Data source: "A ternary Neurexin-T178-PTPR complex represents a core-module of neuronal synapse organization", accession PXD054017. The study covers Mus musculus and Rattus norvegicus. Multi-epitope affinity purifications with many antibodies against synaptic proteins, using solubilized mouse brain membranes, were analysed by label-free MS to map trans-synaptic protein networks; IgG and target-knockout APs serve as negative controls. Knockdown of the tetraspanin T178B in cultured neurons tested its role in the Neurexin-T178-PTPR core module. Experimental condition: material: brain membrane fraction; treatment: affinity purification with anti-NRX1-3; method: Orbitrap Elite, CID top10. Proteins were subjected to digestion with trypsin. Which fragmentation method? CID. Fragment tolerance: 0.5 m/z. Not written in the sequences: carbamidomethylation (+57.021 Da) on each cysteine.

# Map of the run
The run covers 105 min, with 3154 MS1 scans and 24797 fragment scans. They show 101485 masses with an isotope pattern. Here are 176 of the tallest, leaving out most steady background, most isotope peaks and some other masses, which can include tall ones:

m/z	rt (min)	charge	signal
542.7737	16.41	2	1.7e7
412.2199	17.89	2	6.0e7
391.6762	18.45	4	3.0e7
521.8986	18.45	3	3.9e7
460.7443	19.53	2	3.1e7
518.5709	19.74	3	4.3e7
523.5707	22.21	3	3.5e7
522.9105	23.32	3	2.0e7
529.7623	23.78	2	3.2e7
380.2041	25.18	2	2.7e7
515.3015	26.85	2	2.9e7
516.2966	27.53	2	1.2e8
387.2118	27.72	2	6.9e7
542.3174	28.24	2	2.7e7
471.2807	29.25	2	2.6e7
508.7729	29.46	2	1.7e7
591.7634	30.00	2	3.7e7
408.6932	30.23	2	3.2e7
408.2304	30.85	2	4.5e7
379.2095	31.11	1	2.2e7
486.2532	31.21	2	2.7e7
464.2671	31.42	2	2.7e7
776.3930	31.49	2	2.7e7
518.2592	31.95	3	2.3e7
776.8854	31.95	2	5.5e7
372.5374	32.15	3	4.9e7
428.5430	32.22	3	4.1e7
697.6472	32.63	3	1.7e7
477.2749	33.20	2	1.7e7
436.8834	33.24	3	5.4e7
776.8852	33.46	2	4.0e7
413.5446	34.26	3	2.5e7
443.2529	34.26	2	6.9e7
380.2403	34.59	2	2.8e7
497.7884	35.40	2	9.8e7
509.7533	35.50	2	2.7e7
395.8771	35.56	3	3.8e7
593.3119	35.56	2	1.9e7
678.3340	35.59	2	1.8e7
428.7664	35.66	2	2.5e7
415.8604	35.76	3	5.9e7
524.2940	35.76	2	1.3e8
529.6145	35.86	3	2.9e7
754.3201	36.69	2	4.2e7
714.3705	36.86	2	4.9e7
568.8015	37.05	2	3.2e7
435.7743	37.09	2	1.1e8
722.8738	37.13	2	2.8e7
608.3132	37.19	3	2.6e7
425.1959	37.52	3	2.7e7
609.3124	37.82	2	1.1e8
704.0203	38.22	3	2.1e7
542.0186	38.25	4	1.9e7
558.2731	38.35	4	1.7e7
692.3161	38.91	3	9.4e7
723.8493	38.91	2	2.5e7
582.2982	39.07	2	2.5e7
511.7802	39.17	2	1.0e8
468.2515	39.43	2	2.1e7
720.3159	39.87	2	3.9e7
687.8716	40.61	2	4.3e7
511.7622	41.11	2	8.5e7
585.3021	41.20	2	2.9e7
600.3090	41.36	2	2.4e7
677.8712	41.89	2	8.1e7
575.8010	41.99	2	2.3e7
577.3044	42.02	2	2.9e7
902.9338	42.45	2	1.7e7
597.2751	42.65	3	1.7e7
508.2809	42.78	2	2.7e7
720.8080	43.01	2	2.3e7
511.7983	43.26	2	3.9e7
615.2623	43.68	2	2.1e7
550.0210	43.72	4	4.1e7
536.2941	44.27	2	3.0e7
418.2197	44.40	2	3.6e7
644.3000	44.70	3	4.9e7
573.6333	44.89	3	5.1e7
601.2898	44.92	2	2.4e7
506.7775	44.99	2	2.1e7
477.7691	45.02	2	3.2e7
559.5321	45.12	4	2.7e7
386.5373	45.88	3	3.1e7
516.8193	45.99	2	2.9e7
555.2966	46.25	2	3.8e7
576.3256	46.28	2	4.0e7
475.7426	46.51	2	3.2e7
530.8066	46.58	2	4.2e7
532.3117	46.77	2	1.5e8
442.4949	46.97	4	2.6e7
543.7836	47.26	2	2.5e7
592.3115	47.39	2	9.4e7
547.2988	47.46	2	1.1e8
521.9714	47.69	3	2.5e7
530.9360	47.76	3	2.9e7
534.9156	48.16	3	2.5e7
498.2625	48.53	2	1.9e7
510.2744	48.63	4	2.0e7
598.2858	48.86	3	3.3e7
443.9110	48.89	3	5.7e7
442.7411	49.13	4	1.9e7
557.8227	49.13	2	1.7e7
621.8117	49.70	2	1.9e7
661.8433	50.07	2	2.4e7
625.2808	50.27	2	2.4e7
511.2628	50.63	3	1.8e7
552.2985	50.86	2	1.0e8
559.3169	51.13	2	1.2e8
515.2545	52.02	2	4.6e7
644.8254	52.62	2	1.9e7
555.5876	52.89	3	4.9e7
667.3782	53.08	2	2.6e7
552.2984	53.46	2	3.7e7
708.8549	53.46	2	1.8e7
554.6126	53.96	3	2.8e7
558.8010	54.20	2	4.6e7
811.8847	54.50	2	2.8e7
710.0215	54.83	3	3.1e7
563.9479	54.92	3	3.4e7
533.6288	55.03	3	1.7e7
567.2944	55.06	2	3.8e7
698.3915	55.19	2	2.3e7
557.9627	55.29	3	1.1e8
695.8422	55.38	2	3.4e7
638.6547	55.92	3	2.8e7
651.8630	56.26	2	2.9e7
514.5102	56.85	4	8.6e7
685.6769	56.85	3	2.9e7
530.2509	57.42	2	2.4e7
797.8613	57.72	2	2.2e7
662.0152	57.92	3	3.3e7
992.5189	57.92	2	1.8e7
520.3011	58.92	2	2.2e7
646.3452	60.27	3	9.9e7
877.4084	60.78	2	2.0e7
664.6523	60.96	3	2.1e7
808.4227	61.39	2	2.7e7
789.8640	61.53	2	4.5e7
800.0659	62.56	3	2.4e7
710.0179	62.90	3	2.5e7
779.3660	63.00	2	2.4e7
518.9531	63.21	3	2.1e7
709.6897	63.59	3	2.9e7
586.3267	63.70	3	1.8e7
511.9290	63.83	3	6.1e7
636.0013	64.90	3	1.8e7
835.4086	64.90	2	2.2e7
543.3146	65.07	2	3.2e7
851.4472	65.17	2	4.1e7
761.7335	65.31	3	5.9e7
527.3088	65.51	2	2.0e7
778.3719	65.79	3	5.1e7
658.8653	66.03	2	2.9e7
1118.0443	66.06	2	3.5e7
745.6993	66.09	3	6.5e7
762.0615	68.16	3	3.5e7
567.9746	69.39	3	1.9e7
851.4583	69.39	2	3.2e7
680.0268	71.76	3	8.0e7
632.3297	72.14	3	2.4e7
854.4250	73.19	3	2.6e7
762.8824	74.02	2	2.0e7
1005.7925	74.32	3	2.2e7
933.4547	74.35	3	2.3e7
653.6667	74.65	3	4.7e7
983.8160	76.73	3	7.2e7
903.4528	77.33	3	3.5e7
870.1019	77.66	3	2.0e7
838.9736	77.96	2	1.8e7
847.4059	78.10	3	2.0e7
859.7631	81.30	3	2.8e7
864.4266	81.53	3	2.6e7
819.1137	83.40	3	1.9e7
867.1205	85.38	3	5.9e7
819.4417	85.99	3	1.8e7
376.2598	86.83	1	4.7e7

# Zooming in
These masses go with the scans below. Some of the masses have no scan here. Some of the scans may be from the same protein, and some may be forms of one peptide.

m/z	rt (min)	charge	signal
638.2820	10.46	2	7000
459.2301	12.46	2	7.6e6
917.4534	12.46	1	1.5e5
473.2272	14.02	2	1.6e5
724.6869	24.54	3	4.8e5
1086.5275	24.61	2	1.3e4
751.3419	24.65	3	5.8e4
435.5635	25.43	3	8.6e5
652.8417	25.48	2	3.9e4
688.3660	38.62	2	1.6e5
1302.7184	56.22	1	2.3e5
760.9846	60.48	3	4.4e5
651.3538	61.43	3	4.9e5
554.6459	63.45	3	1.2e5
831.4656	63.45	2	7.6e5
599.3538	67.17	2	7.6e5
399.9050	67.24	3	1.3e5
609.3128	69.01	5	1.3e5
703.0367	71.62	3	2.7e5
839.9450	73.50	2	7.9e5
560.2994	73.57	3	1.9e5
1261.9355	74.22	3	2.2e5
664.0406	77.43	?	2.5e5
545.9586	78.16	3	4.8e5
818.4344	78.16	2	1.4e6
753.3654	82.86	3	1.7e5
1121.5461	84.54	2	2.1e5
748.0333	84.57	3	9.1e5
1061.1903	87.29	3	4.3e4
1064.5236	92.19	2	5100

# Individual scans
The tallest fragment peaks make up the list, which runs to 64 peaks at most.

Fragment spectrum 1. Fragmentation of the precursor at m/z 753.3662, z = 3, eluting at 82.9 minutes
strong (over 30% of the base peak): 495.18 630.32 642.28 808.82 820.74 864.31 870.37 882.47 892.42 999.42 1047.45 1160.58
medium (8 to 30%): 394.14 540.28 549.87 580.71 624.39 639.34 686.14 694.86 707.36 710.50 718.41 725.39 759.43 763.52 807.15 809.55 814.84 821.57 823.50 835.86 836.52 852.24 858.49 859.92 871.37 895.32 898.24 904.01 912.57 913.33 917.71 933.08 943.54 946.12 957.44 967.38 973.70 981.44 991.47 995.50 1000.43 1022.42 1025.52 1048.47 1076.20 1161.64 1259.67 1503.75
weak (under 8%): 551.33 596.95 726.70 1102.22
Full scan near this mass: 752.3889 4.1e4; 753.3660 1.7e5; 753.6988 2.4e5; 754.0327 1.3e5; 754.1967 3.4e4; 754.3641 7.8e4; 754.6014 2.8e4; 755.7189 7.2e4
Assignment: LALMLNDM[Oxidation]ELVEDIFTSCK (prob. 0.70); LALM[Oxidation]LNDMELVEDIFTSCK (prob. 0.30)
Positional isomers that this scan does not fully resolve.
Source protein: 26S proteasome non-ATPase regulatory subunit 2 (Psmd2, Q8VDM4)
Fragment assignments, taking the likeliest candidate:
394.14,y3
495.18,y4
642.28,y5
870.37,y7
999.42,y8
549.87,y9++
1047.45,b9
1160.58,b10
580.71,b10++
1259.67,b11
630.32,b11++
694.86,b12++
1503.75,b13
808.82,b14++
882.47,b15++
933.08,b16++
639.34,b6-NH3
871.37,y7 isotope
1000.43,y8 isotope
1048.47,b9 isotope
1161.64,b10 isotope

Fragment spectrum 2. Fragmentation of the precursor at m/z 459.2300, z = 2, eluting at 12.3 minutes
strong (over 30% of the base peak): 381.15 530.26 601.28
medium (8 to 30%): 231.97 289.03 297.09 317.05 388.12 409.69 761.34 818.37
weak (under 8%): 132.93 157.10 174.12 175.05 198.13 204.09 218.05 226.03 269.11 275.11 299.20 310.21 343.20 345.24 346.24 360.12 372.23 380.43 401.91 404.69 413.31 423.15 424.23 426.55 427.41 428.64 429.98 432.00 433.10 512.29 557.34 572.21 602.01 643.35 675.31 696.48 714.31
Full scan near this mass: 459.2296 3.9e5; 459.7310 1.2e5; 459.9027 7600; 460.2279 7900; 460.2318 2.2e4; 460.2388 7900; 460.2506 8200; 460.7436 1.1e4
Assignment: VGCAPSAAGK (prob. 0.99)
Source protein: Neurexin-2 (Nrxn2, Q63374, Rattus norvegicus)
Fragment assignments:
204.09,y2
275.11,y3
433.10,y5
530.26,y6
601.28,y7
761.34,y8
381.15,y8++
818.37,y9
409.69,y9++
157.10,b2
317.05,b3
388.12,b4
714.31,b8
512.29,y6-H2O
372.23,y8-H2O++
289.03,a3
360.12,a4

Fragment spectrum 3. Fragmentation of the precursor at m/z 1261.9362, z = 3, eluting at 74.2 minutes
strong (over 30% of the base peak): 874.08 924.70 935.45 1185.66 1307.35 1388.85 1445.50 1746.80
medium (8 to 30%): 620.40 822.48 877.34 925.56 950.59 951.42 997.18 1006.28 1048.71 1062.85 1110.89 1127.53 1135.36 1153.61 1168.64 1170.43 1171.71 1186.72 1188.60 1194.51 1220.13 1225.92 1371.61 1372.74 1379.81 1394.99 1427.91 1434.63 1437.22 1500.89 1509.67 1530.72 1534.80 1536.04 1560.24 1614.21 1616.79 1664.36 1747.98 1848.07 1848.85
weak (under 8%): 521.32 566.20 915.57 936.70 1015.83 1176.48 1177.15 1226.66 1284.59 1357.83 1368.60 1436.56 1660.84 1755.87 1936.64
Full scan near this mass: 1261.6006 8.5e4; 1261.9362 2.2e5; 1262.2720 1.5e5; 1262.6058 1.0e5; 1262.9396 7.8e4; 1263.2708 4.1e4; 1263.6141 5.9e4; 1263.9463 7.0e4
Assignment: SDFGGSNTQLYSSSNNLYTPDYSVHILSDVQFVK at M+1 (prob. 0.65); SDFGGSNTQLYSSSNN[Deamidated]LYTPDYSVHILSDVQFVK (prob. 0.15); SDFGGSNTQ[Deamidated]LYSSSNNLYTPDYSVHILSDVQFVK (prob. 0.10); SDFGGSNTQLYSSSN[Deamidated]NLYTPDYSVHILSDVQFVK (prob. 0.05)
The 1 Da shift has two readings: isotope or deamidation.
Source protein: Metal transporter CNNM1 (Cnnm1, Q0GA42)
Fragment assignments, taking the likeliest candidate:
521.32,y4
620.40,y5
822.48,y7
935.45,y8
1048.71,y9
1185.66,y10
1284.59,y11
1371.61,y12
1534.80,y13
1746.80,y15
874.08,y15++
1848.07,y16
924.70,y16++
1006.28,y17++
1062.85,y18++
1176.48,y20++
1220.13,y21++
1307.35,y23++
1388.85,y24++
1445.50,y25++
1509.67,y26++
1560.24,y27++
1616.79,y28++
1194.51,y32+++
1170.43,b11
1168.64,y10-NH3
997.18,y17-H2O++
1379.81,y24-H2O++
1226.66,y33-H2O+++
877.34,b9-NH3
1186.72,y10 isotope
1372.74,y12 isotope
1747.98,y15 isotope

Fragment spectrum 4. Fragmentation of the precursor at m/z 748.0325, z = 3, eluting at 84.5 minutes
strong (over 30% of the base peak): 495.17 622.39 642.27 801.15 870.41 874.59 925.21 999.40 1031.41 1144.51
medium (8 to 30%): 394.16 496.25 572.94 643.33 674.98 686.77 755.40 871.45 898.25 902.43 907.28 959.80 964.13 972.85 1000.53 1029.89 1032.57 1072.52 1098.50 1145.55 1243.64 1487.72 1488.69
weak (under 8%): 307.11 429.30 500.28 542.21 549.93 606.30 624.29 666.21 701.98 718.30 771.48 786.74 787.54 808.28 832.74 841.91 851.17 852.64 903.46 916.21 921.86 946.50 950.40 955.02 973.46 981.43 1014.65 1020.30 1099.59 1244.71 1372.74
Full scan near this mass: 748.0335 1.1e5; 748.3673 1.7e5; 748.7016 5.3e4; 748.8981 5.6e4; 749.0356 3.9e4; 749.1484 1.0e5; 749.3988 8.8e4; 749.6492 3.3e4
Assignment: LALMLNDMELVEDIFTSCK (prob. 0.99)
Source protein: 26S proteasome non-ATPase regulatory subunit 2 (Psmd2, Q8VDM4)
Fragment assignments:
307.11,y2
394.16,y3
495.17,y4
642.27,y5
755.40,y6
870.41,y7
999.40,y8
500.28,y8++
1098.50,y9
549.93,y9++
606.30,y10++
907.28,y15++
972.85,y16++
1029.89,y17++
429.30,b4
542.21,b5
771.48,b7
902.43,b8
1031.41,b9
1144.51,b10
572.94,b10++
1243.64,b11
622.39,b11++
1372.74,b12
686.77,b12++
1487.72,b13
801.15,b14++
874.59,b15++
925.21,b16++
624.29,y5-H2O
981.43,y8-H2O
841.91,y14-H2O++
964.13,y16-H2O++
496.25,y4 isotope
643.33,y5 isotope
871.45,y7 isotope
903.46,b8 isotope
1000.53,y8 isotope
1032.57,b9 isotope
1099.59,y9 isotope
1145.55,b10 isotope
1244.71,b11 isotope
1488.69,b13 isotope

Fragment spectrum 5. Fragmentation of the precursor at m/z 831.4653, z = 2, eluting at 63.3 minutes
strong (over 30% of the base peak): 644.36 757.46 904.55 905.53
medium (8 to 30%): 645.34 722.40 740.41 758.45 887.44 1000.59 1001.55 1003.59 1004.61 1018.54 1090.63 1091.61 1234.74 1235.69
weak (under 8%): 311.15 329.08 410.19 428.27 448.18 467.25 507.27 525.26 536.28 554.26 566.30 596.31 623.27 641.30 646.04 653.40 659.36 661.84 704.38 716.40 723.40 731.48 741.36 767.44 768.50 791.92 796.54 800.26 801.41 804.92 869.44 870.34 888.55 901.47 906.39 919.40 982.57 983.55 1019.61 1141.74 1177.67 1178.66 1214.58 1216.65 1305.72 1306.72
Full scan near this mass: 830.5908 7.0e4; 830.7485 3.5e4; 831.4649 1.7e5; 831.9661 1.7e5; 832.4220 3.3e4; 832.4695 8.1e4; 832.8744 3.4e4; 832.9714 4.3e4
Assignment: VGSLAGSSVFLPVSVSR (prob. 0.99)
Source protein: a variant or close relative of Metal transporter CNNM1 (Cnnm1, Q0GA42)
Fragment assignments:
448.18,y4
644.36,y6
757.46,y7
904.55,y8
1003.59,y9
1090.63,y10
1177.67,y11
1234.74,y12
1305.72,y13
653.40,y13++
428.27,b5
659.36,b8
758.45,b9
1018.54,b11
1214.58,b13
1216.65,y12-H2O
410.19,b5-H2O
467.25,b6-H2O
554.26,b7-H2O
641.30,b8-H2O
887.44,b10-H2O
1000.59,b11-H2O
740.41,b9-H2O or y7-NH3
645.34,y6 isotope
888.55,b10-H2O isotope
1001.55,b11-H2O isotope
1004.61,y9 isotope
1019.61,b11 isotope
1091.61,y10 isotope
1235.69,y12 isotope
1306.72,y13 isotope

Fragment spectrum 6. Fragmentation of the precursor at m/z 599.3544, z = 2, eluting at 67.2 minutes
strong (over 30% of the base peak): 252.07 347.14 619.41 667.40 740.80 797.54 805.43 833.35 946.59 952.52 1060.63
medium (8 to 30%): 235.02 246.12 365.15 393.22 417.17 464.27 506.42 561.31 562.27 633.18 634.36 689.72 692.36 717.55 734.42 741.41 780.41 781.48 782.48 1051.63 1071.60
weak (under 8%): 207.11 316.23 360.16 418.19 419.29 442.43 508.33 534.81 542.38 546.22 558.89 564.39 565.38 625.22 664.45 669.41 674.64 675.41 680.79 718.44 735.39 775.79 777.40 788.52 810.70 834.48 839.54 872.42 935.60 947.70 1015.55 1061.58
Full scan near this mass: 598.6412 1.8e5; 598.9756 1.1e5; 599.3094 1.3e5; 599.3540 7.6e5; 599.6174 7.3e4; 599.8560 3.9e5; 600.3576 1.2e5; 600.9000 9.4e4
Assignment: HNIVDILFVK (prob. 0.99)
Source protein: Metal transporter CNNM1 (Cnnm1, Q0GA42)
Fragment assignments:
246.12,y2
393.22,y3
506.42,y4
619.41,y5
734.42,y6
833.35,y7
417.17,y7++
946.59,y8
1060.63,y9
252.07,b2
365.15,b3
464.27,b4
692.36,b6
805.43,b7
952.52,b8
1051.63,b9
235.02,b2-NH3
347.14,b3-H2O
561.31,b5-H2O
675.41,b6-NH3
788.52,b7-NH3
935.60,b8-NH3
664.45,a6
777.40,a7
735.39,y6 isotope
834.48,y7 isotope
947.70,y8 isotope
1061.58,y9 isotope

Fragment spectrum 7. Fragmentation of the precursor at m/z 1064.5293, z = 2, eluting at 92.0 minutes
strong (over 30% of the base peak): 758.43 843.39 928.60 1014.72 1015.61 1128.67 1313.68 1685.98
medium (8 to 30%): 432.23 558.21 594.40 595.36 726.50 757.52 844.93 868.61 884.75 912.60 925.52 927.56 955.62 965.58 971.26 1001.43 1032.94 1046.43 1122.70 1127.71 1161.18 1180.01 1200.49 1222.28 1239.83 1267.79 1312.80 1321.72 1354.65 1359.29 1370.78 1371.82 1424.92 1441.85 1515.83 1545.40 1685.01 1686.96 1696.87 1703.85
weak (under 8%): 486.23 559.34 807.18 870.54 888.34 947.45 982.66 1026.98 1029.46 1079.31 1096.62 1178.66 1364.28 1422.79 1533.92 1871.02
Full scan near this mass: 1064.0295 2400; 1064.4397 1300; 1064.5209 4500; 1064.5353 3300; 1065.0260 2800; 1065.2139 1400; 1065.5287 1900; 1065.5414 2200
Assignment: no peptide assigned

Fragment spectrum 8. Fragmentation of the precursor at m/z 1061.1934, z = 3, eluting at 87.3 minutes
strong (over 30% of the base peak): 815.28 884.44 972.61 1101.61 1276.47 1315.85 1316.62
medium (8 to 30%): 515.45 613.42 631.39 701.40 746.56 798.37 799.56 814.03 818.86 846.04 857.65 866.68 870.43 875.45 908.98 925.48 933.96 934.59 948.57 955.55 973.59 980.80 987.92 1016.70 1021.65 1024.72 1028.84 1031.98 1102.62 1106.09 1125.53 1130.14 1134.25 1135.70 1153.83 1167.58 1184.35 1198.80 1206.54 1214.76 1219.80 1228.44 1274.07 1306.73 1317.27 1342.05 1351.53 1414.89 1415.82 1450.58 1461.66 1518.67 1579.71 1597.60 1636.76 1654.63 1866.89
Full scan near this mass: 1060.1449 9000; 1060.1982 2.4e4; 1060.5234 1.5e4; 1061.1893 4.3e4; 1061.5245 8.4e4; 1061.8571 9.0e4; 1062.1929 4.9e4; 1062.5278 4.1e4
Assignment: VNNEGEGDPFYEVM[Oxidation]GIVTLEDIIEEIIK (prob. 0.99)
Source protein: Metal transporter CNNM1 (Cnnm1, Q0GA42)
Fragment assignments:
631.39,y5
857.65,y7
972.61,y8
1101.61,y9
1214.76,y10
1315.85,y11
1414.89,y12
866.68,y15++
980.80,y17++
1135.70,y19++
1184.35,y20++
815.28,b8
1351.53,b12
1450.58,b13
1597.60,b14
799.56,b14++
1654.63,b15
884.44,b16++
1866.89,b17
933.96,b17++
1219.80,b22++
1276.47,b23++
1461.66,b26++
1518.67,b27++
613.42,y5-H2O
955.55,y8-NH3
798.37,b8-NH3
1579.71,b14-H2O
818.86,b15-H2O++
875.45,b16-H2O++
1031.98,b19-H2O++
973.59,y8 isotope
1102.62,y9 isotope
1415.82,y12 isotope

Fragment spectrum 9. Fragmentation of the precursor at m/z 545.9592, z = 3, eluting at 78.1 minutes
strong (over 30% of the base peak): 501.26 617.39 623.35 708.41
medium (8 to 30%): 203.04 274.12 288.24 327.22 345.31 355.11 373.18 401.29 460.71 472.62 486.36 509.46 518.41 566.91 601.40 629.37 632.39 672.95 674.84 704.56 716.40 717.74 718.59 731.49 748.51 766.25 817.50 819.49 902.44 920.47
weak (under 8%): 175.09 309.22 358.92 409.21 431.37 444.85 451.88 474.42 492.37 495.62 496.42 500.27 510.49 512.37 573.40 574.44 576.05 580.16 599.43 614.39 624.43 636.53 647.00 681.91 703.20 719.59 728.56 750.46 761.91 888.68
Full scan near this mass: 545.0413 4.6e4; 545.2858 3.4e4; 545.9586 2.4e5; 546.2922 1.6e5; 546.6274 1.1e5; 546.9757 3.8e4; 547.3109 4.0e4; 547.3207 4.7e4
Assignment: SDAVLDFATVSEILR (prob. 0.99)
Source protein: Metal transporter CNNM1 (Cnnm1, Q0GA42)
Fragment assignments:
288.24,y2
401.29,y3
617.39,y5
309.22,y5++
716.40,y6
358.92,y6++
817.50,y7
409.21,y7++
888.68,y8
444.85,y8++
518.41,y9++
576.05,y10++
632.39,y11++
681.91,y12++
717.74,y13++
203.04,b2
274.12,b3
373.18,b4
486.36,b5
601.40,b6
748.51,b7
819.49,b8
920.47,b9
460.71,b9++
674.84,b13++
731.49,b14++
512.37,y4-H2O
599.43,y5-H2O
509.46,y9-H2O++
566.91,y10-H2O++
623.35,y11-H2O++
672.95,y12-H2O++
708.41,y13-H2O++
355.11,b4-H2O
902.44,b9-H2O
451.88,b9-H2O++
501.26,b10-H2O++

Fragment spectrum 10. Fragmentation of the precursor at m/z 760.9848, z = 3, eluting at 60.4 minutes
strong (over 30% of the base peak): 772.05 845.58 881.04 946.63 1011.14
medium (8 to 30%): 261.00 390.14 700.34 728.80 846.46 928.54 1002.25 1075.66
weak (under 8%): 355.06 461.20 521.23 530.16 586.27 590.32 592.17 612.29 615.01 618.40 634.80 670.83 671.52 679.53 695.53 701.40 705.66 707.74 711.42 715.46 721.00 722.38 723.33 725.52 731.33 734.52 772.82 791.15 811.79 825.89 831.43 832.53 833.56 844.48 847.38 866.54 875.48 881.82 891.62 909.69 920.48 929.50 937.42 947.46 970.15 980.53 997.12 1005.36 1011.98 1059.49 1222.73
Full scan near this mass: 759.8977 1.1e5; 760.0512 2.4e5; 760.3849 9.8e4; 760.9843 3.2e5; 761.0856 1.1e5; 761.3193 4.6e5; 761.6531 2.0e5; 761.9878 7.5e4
Assignment: MEEMAFPQEEMPNFEEHR (prob. 0.99)
Source protein: Metal transporter CNNM1 (Cnnm1, Q0GA42)
Fragment assignments:
831.43,y6
928.54,y7
1059.49,y8
772.05,y12++
845.58,y13++
881.04,y14++
946.63,y15++
1011.14,y16++
1075.66,y17++
261.00,b2
390.14,b3
521.23,b4
592.17,b5
700.34,y5-NH3
1002.25,y16-H2O++ or y16-NH3++
701.40,y5-NH3 isotope
929.50,y7 isotope

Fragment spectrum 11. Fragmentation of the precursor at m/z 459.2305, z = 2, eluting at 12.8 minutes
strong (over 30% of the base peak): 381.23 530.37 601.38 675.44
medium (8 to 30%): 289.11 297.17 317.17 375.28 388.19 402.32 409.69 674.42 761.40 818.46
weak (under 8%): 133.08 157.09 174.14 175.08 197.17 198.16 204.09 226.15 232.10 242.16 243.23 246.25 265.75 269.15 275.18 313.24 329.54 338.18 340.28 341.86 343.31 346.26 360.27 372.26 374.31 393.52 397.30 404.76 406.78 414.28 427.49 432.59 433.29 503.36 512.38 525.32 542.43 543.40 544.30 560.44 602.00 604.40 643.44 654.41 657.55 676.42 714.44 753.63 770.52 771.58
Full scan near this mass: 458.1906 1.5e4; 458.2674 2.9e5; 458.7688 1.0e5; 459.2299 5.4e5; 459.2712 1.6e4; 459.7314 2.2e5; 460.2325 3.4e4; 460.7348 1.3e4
Same precursor as scan 2. Recurring here: that scan's y2, y5, y6, y7, y8, y8++, y9 and y9++.
Assignment: VGCAPSAAGK (prob. 0.99)
Source protein: Neurexin-2 (Nrxn2, Q63374, Rattus norvegicus)
Fragment assignments:
204.09,y2
346.26,y4
433.29,y5
530.37,y6
265.75,y6++
601.38,y7
761.40,y8
381.23,y8++
818.46,y9
409.69,y9++
157.09,b2
317.17,b3
388.19,b4
714.44,b8
512.38,y6-H2O
289.11,a3
360.27,a4

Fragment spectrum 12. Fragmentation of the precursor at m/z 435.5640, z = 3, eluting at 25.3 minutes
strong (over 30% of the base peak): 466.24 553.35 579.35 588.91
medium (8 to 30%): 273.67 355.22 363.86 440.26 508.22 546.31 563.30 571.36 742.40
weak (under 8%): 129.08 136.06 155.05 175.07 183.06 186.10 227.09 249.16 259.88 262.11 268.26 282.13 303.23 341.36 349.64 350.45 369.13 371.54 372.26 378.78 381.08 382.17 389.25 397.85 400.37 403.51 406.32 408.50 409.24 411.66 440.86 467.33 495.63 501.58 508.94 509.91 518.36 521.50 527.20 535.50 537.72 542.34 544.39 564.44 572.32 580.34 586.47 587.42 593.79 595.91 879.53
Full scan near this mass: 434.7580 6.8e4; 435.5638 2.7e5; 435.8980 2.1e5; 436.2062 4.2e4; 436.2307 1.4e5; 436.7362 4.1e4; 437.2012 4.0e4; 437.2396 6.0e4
Assignment: KAPEHYLYQR (prob. 0.99)
Source protein: Metal transporter CNNM1 (Cnnm1, Q0GA42)
Fragment assignments:
175.07,y1
303.23,y2
466.24,y3
579.35,y4
742.40,y5
879.53,y6
440.26,y6++
553.35,y8++
588.91,y9++
563.30,b5
363.86,b6++
546.31,b5-NH3
136.06,immonium Y
467.33,y3 isotope
564.44,b5 isotope
580.34,y4 isotope

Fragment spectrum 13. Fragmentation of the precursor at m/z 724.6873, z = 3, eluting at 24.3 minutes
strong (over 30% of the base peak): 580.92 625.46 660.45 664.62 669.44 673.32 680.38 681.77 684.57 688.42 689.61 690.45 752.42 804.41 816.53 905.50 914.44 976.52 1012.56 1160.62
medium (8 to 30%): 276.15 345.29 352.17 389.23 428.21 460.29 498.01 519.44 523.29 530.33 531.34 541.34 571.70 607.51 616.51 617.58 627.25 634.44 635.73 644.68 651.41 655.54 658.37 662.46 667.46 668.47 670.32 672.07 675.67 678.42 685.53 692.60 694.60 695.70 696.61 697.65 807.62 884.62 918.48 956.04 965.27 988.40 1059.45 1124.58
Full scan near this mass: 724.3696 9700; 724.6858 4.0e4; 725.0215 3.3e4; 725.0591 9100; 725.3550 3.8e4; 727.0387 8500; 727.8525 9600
Assignment: DKTPVQSQQPSATTPSGADEK (prob. 0.99)
Source protein: 26S proteasome non-ATPase regulatory subunit 2 (Psmd2, Q8VDM4)
Fragment assignments:
276.15,y2
519.44,y5
804.41,y8
905.50,y9
976.52,y10
1160.62,y12
580.92,y12++
752.42,y15++
816.53,y16++
914.44,y18++
965.27,y19++
345.29,b3
541.34,b5
669.44,b6
884.62,b8
1012.56,b9
634.44,b12++
807.62,y16-H2O++
651.41,b6-H2O
625.46,b12-H2O++
523.29,b5-H2O or y11-H2O++
670.32,b6 isotope

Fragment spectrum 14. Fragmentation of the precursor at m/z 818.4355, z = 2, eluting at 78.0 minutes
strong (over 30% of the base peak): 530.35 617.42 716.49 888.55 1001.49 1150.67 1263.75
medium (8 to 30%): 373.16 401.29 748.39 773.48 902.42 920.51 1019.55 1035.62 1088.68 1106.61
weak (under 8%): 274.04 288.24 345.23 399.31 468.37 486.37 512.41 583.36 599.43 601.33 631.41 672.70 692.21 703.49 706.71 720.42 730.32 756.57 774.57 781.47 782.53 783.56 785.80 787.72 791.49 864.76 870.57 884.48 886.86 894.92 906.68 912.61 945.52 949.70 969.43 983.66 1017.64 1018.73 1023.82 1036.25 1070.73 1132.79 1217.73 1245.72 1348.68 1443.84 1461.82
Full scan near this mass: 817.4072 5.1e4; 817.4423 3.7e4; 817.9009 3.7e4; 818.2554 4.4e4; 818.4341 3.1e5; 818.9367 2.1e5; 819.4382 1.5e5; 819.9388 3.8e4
The same neutral mass as scan 9, in a different charge state and at about the same time. Recurring here: scan 9's b6, b7, b9, y2, y3, y5, y6 and y8.
Assignment: SDAVLDFATVSEILR (prob. 0.98)
Source protein: Metal transporter CNNM1 (Cnnm1, Q0GA42)
Fragment assignments:
288.24,y2
401.29,y3
530.35,y4
617.42,y5
716.49,y6
888.55,y8
1035.62,y9
1150.67,y10
1263.75,y11
274.04,b3
373.16,b4
486.37,b5
601.33,b6
748.39,b7
920.51,b9
1019.55,b10
1106.61,b11
1348.68,b13
1461.82,b14
512.41,y4-H2O
599.43,y5-H2O
870.57,y8-H2O
1017.64,y9-H2O
1245.72,y11-H2O
468.37,b5-H2O
583.36,b6-H2O
730.32,b7-H2O
902.42,b9-H2O
1001.49,b10-H2O
1088.68,b11-H2O
1217.73,b12-H2O
1443.84,b14-H2O
345.23,a4
720.42,a7
791.49,a8
1018.73,y9-H2O isotope

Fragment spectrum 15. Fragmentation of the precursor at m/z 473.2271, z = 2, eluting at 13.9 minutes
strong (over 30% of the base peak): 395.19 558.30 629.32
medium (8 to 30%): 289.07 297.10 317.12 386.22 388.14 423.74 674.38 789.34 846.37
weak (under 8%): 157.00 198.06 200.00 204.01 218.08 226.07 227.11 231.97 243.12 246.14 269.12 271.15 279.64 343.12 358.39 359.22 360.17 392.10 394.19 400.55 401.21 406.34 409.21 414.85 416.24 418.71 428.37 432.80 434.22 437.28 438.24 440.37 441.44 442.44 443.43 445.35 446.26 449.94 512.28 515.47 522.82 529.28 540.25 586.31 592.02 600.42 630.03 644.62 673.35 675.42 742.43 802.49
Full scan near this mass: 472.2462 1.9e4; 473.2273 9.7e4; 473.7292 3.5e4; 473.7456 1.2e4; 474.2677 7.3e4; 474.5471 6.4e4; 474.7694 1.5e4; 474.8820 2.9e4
Against scan 11, this peptide measures about 27.99 Da heavier. The peaks in common include scan 11's b2, b3 and b4. Moved by the same mass, divided by the ion's charge: that scan's b8 to 742.43, y6 to 558.30, y7 to 629.32, y8 to 789.34, y8++ to 395.19.
Assignment: VGCAPS[Formyl]AAGK (prob. 0.85)
Source protein: Neurexin-2 (Nrxn2, Q63374, Rattus norvegicus)
Fragment assignments:
558.30,y6
629.32,y7
789.34,y8
395.19,y8++
846.37,y9
423.74,y9++
157.00,b2
317.12,b3
388.14,b4
742.43,b8
540.25,y6-H2O
386.22,y8-H2O++
289.07,a3
360.17,a4

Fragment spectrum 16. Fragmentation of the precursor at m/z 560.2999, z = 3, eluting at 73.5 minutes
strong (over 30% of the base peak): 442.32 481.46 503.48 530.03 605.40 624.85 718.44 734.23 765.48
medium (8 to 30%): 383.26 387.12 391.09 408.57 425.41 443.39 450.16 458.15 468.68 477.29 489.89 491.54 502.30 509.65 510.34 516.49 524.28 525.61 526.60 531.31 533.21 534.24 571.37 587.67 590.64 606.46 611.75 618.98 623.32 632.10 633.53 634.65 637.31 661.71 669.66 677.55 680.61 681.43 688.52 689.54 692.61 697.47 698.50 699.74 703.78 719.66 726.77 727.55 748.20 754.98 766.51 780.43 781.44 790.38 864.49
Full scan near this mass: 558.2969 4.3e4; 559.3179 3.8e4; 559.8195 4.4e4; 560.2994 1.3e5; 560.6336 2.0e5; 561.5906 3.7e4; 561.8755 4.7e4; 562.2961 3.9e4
Assignment: LLMAAAFPVCYPLGR (prob. 0.99)
Source protein: Metal transporter CNNM1 (Cnnm1, Q0GA42)
Fragment assignments:
442.32,y4
605.40,y5
765.48,y6
864.49,y7
481.46,y8++
571.37,b6
718.44,b7
443.39,y4 isotope
606.46,y5 isotope
766.51,y6 isotope

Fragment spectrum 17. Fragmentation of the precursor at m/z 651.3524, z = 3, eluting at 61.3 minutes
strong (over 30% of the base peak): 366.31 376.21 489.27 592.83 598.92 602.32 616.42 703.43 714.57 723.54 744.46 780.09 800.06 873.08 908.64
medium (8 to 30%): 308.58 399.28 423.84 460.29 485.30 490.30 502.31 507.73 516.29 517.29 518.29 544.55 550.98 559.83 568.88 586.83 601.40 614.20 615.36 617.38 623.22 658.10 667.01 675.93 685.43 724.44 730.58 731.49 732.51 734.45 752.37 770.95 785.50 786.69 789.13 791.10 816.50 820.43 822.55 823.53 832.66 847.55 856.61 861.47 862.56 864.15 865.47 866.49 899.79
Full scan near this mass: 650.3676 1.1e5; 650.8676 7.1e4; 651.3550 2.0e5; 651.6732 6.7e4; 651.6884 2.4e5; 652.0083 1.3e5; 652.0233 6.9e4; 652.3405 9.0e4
Assignment: GTPQTPKDDPVLTLLSNR (prob. 0.90)
Source protein: Metal transporter CNNM1 (Cnnm1, Q0GA42)
Fragment assignments:
376.21,y3
489.27,y4
602.32,y5
703.43,y6
816.50,y7
734.45,y13++
598.92,y16+++
485.30,b5
568.88,b11++
675.93,b13++
732.51,b14++
789.13,b15++
832.66,b16++
685.43,y6-H2O
616.42,b12-H2O++
723.54,b14-H2O++
780.09,b15-H2O++
490.30,y4 isotope

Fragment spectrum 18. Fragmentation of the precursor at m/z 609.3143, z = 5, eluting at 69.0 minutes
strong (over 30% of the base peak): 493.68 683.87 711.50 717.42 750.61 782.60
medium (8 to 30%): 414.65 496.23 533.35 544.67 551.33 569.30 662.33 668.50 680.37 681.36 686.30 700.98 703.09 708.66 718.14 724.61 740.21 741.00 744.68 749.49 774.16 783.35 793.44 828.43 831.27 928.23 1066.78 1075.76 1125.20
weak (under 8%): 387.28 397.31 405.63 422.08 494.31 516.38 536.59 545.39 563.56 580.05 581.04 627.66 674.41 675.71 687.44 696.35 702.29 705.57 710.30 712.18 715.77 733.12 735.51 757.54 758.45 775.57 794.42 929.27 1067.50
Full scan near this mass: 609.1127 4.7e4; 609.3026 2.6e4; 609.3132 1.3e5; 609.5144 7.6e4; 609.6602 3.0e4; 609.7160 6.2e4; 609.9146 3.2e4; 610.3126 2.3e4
Assignment: FYNRPLHCVFNDTRLDTVLEEFKK at M+1 (prob. 0.90)
Source protein: Metal transporter CNNM1 (Cnnm1, Q0GA42)
Fragment assignments:
551.33,y4
680.37,y5
793.44,y6
740.21,y12++
493.68,y12+++
928.23,y15++
544.67,b8++
782.60,b12++
683.87,b16+++
1075.76,b17++
717.42,b17+++
1125.20,b18++
750.61,b18+++
831.27,b20+++
533.35,y4-H2O
662.33,y5-H2O
681.36,y5 isotope
794.42,y6 isotope

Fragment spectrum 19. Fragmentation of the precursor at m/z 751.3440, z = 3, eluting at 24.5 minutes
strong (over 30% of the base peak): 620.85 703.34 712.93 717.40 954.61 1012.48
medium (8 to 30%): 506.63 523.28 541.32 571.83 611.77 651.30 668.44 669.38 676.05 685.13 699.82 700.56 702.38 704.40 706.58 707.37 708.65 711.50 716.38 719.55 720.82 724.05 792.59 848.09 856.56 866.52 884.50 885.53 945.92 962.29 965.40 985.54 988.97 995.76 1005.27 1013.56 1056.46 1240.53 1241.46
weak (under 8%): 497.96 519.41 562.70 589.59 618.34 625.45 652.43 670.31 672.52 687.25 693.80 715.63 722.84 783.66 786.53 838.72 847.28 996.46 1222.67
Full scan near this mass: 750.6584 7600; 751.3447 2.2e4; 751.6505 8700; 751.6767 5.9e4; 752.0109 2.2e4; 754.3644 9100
Assignment: DKTPVQSQQPSATT[Phospho]PSGADEK (prob. 0.30); DKTPVQSQQPS[Phospho]ATTPSGADEK (prob. 0.30); DKTPVQSQQPSAT[Phospho]TPSGADEK (prob. 0.30)
Positional isomers that this scan does not fully resolve.
Source protein: 26S proteasome non-ATPase regulatory subunit 2 (Psmd2, Q8VDM4)
Fragment assignments, taking the likeliest candidate:
519.41,y5
703.34,y7
985.54,y9
1056.46,y10
1240.53,y12
620.85,y12++
792.59,y15++
856.56,y16++
954.61,y18++
1005.27,y19++
712.93,y20+++
541.32,b5
669.38,b6
884.50,b8
1012.48,b9
988.97,b19++
786.53,y8-H3PO4
571.83,y12-H3PO4++
699.82,y14-H3PO4++
625.45,b12-H2O++
523.28,b5-H2O or y11-H3PO4++
676.05,b13-H2O++ or y13-H2O++
685.13,b13++ or y13++
670.31,b6 isotope
704.40,y7 isotope
885.53,b8 isotope
1013.56,b9 isotope
1241.46,y12 isotope

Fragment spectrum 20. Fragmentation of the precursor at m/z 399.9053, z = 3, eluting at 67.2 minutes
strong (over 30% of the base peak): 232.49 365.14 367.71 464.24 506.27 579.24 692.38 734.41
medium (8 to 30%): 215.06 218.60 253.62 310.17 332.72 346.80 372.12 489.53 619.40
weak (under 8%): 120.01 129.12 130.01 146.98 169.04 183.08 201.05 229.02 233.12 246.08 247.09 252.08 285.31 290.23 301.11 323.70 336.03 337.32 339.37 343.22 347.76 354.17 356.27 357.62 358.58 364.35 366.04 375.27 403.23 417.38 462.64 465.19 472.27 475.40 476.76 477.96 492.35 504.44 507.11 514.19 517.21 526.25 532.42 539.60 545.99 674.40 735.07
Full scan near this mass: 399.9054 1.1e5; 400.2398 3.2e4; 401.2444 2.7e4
The same neutral mass as scan 6, at another charge and at about the same time. Recurring here: scan 6's b3, b4, b6, y2, y4, y5, y6 and y7++.
Assignment: HNIVDILFVK (prob. 0.99)
Source protein: Metal transporter CNNM1 (Cnnm1, Q0GA42)
Fragment assignments:
246.08,y2
506.27,y4
253.62,y4++
619.40,y5
310.17,y5++
734.41,y6
367.71,y6++
417.38,y7++
252.08,b2
365.14,b3
464.24,b4
232.49,b4++
579.24,b5
290.23,b5++
692.38,b6
346.80,b6++
403.23,b7++
476.76,b8++
526.25,b9++
129.12,y1-H2O
130.01,y1-NH3
120.01,immonium F
366.04,b3 isotope
465.19,b4 isotope
507.11,y4 isotope

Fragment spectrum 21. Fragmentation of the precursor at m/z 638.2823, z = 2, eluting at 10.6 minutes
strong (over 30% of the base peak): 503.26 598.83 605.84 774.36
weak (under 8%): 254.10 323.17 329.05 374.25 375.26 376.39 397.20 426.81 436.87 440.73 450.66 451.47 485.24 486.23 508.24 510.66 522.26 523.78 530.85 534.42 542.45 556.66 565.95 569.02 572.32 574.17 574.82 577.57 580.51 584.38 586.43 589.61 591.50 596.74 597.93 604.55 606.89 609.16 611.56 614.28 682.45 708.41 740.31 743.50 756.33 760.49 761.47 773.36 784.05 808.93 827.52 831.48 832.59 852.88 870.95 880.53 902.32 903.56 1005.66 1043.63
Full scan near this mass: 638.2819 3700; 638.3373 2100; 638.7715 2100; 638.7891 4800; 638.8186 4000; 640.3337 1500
Assignment: [Formyl]-NSGSAAEQEQAR (prob. 0.35); NS[Formyl]GSAAEQEQAR (prob. 0.35); NSGS[Formyl]AAEQEQAR (prob. 0.10)
Positional isomers that this scan does not fully resolve.
Source protein: Metal transporter CNNM1 (Cnnm1, Q0GA42)
Fragment assignments, taking the likeliest candidate:
503.26,y4
760.49,y6
831.48,y7
485.24,y4-H2O
614.28,y5-NH3
761.47,y6 isotope
832.59,y7 isotope

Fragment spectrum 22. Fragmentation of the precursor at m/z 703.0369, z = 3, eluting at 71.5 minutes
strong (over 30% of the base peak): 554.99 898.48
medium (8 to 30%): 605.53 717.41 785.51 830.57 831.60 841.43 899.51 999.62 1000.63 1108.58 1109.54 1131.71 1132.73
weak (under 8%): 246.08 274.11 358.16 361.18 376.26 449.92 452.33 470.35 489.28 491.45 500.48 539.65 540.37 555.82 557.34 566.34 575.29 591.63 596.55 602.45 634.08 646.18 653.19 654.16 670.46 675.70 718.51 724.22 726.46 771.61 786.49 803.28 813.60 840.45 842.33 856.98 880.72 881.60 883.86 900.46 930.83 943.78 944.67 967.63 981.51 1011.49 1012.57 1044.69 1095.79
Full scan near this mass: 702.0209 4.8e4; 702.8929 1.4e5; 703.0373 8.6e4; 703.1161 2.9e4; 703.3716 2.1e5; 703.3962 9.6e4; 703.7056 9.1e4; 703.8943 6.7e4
Assignment: TKVVEEVLTPLGDCFMLR (prob. 0.99)
Source protein: Metal transporter CNNM1 (Cnnm1, Q0GA42)
Fragment assignments:
566.34,y4
726.46,y5
841.43,y6
898.48,y7
1011.49,y8
1108.58,y9
554.99,y9++
840.45,y14++
557.34,b5
785.51,b7
999.62,b9
500.48,b9++
634.08,b12++
771.61,b14++
605.53,y10++ or b11++
786.49,b7 isotope
842.33,y6 isotope
899.51,y7 isotope
1000.63,b9 isotope
1012.57,y8 isotope
1109.54,y9 isotope

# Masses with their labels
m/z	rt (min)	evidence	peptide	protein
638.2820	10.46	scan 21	[Formyl]-NSGSAAEQEQAR (site uncertain)	Cnnm1
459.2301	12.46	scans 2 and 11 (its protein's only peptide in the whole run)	VGCAPSAAGK	Nrxn2 (rests on one peptide)
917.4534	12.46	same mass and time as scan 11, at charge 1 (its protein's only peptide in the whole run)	VGCAPSAAGK	Nrxn2 (rests on one peptide)
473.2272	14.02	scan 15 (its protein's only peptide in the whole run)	VGCAPS[Formyl]AAGK	Nrxn2 (rests on one peptide)
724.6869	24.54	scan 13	DKTPVQSQQPSATTPSGADEK	Psmd2
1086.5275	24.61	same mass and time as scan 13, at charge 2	DKTPVQSQQPSATTPSGADEK	Psmd2
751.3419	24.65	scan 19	DKTPVQSQQPSATT[Phospho]PSGADEK (site uncertain)	Psmd2
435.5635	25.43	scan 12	KAPEHYLYQR	Cnnm1
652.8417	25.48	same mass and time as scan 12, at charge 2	KAPEHYLYQR	Cnnm1
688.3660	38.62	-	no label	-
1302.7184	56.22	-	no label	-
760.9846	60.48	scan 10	MEEMAFPQEEMPNFEEHR	Cnnm1
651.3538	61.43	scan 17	GTPQTPKDDPVLTLLSNR	Cnnm1
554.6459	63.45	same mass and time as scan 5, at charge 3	VGSLAGSSVFLPVSVSR	a variant or close relative of Cnnm1
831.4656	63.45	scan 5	VGSLAGSSVFLPVSVSR	a variant or close relative of Cnnm1
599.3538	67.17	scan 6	HNIVDILFVK	Cnnm1
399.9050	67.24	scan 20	HNIVDILFVK	Cnnm1
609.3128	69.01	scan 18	FYNRPLHCVFNDTRLDTVLEEFKK at M+1	Cnnm1
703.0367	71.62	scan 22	TKVVEEVLTPLGDCFMLR	Cnnm1
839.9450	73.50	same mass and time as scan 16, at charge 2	LLMAAAFPVCYPLGR	Cnnm1
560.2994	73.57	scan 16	LLMAAAFPVCYPLGR	Cnnm1
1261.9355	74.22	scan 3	SDFGGSNTQLYSSSNNLYTPDYSVHILSDVQFVK at M+1 (uncertain)	Cnnm1
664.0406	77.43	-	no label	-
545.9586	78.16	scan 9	SDAVLDFATVSEILR	Cnnm1
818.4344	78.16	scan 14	SDAVLDFATVSEILR	Cnnm1
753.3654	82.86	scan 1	LALMLNDM[Oxidation]ELVEDIFTSCK (site uncertain)	Psmd2
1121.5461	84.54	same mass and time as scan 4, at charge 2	LALMLNDMELVEDIFTSCK	Psmd2
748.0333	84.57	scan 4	LALMLNDMELVEDIFTSCK	Psmd2
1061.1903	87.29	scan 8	VNNEGEGDPFYEVM[Oxidation]GIVTLEDIIEEIIK	Cnnm1
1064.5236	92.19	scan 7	no label	-

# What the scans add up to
- Scans 1, 4, 13 and 19: 2 peptides of 26S proteasome non-ATPase regulatory subunit 2 (Psmd2, Q8VDM4). These scans cover residues 7-27 and 268-286 of its 908 residues.
- Scans 3, 5, 6, 8, 9, 10, 12, 14, 16, 17, 18, 20, 21 and 22: 12 peptides of Metal transporter CNNM1 (Cnnm1, Q0GA42) or of its close relatives.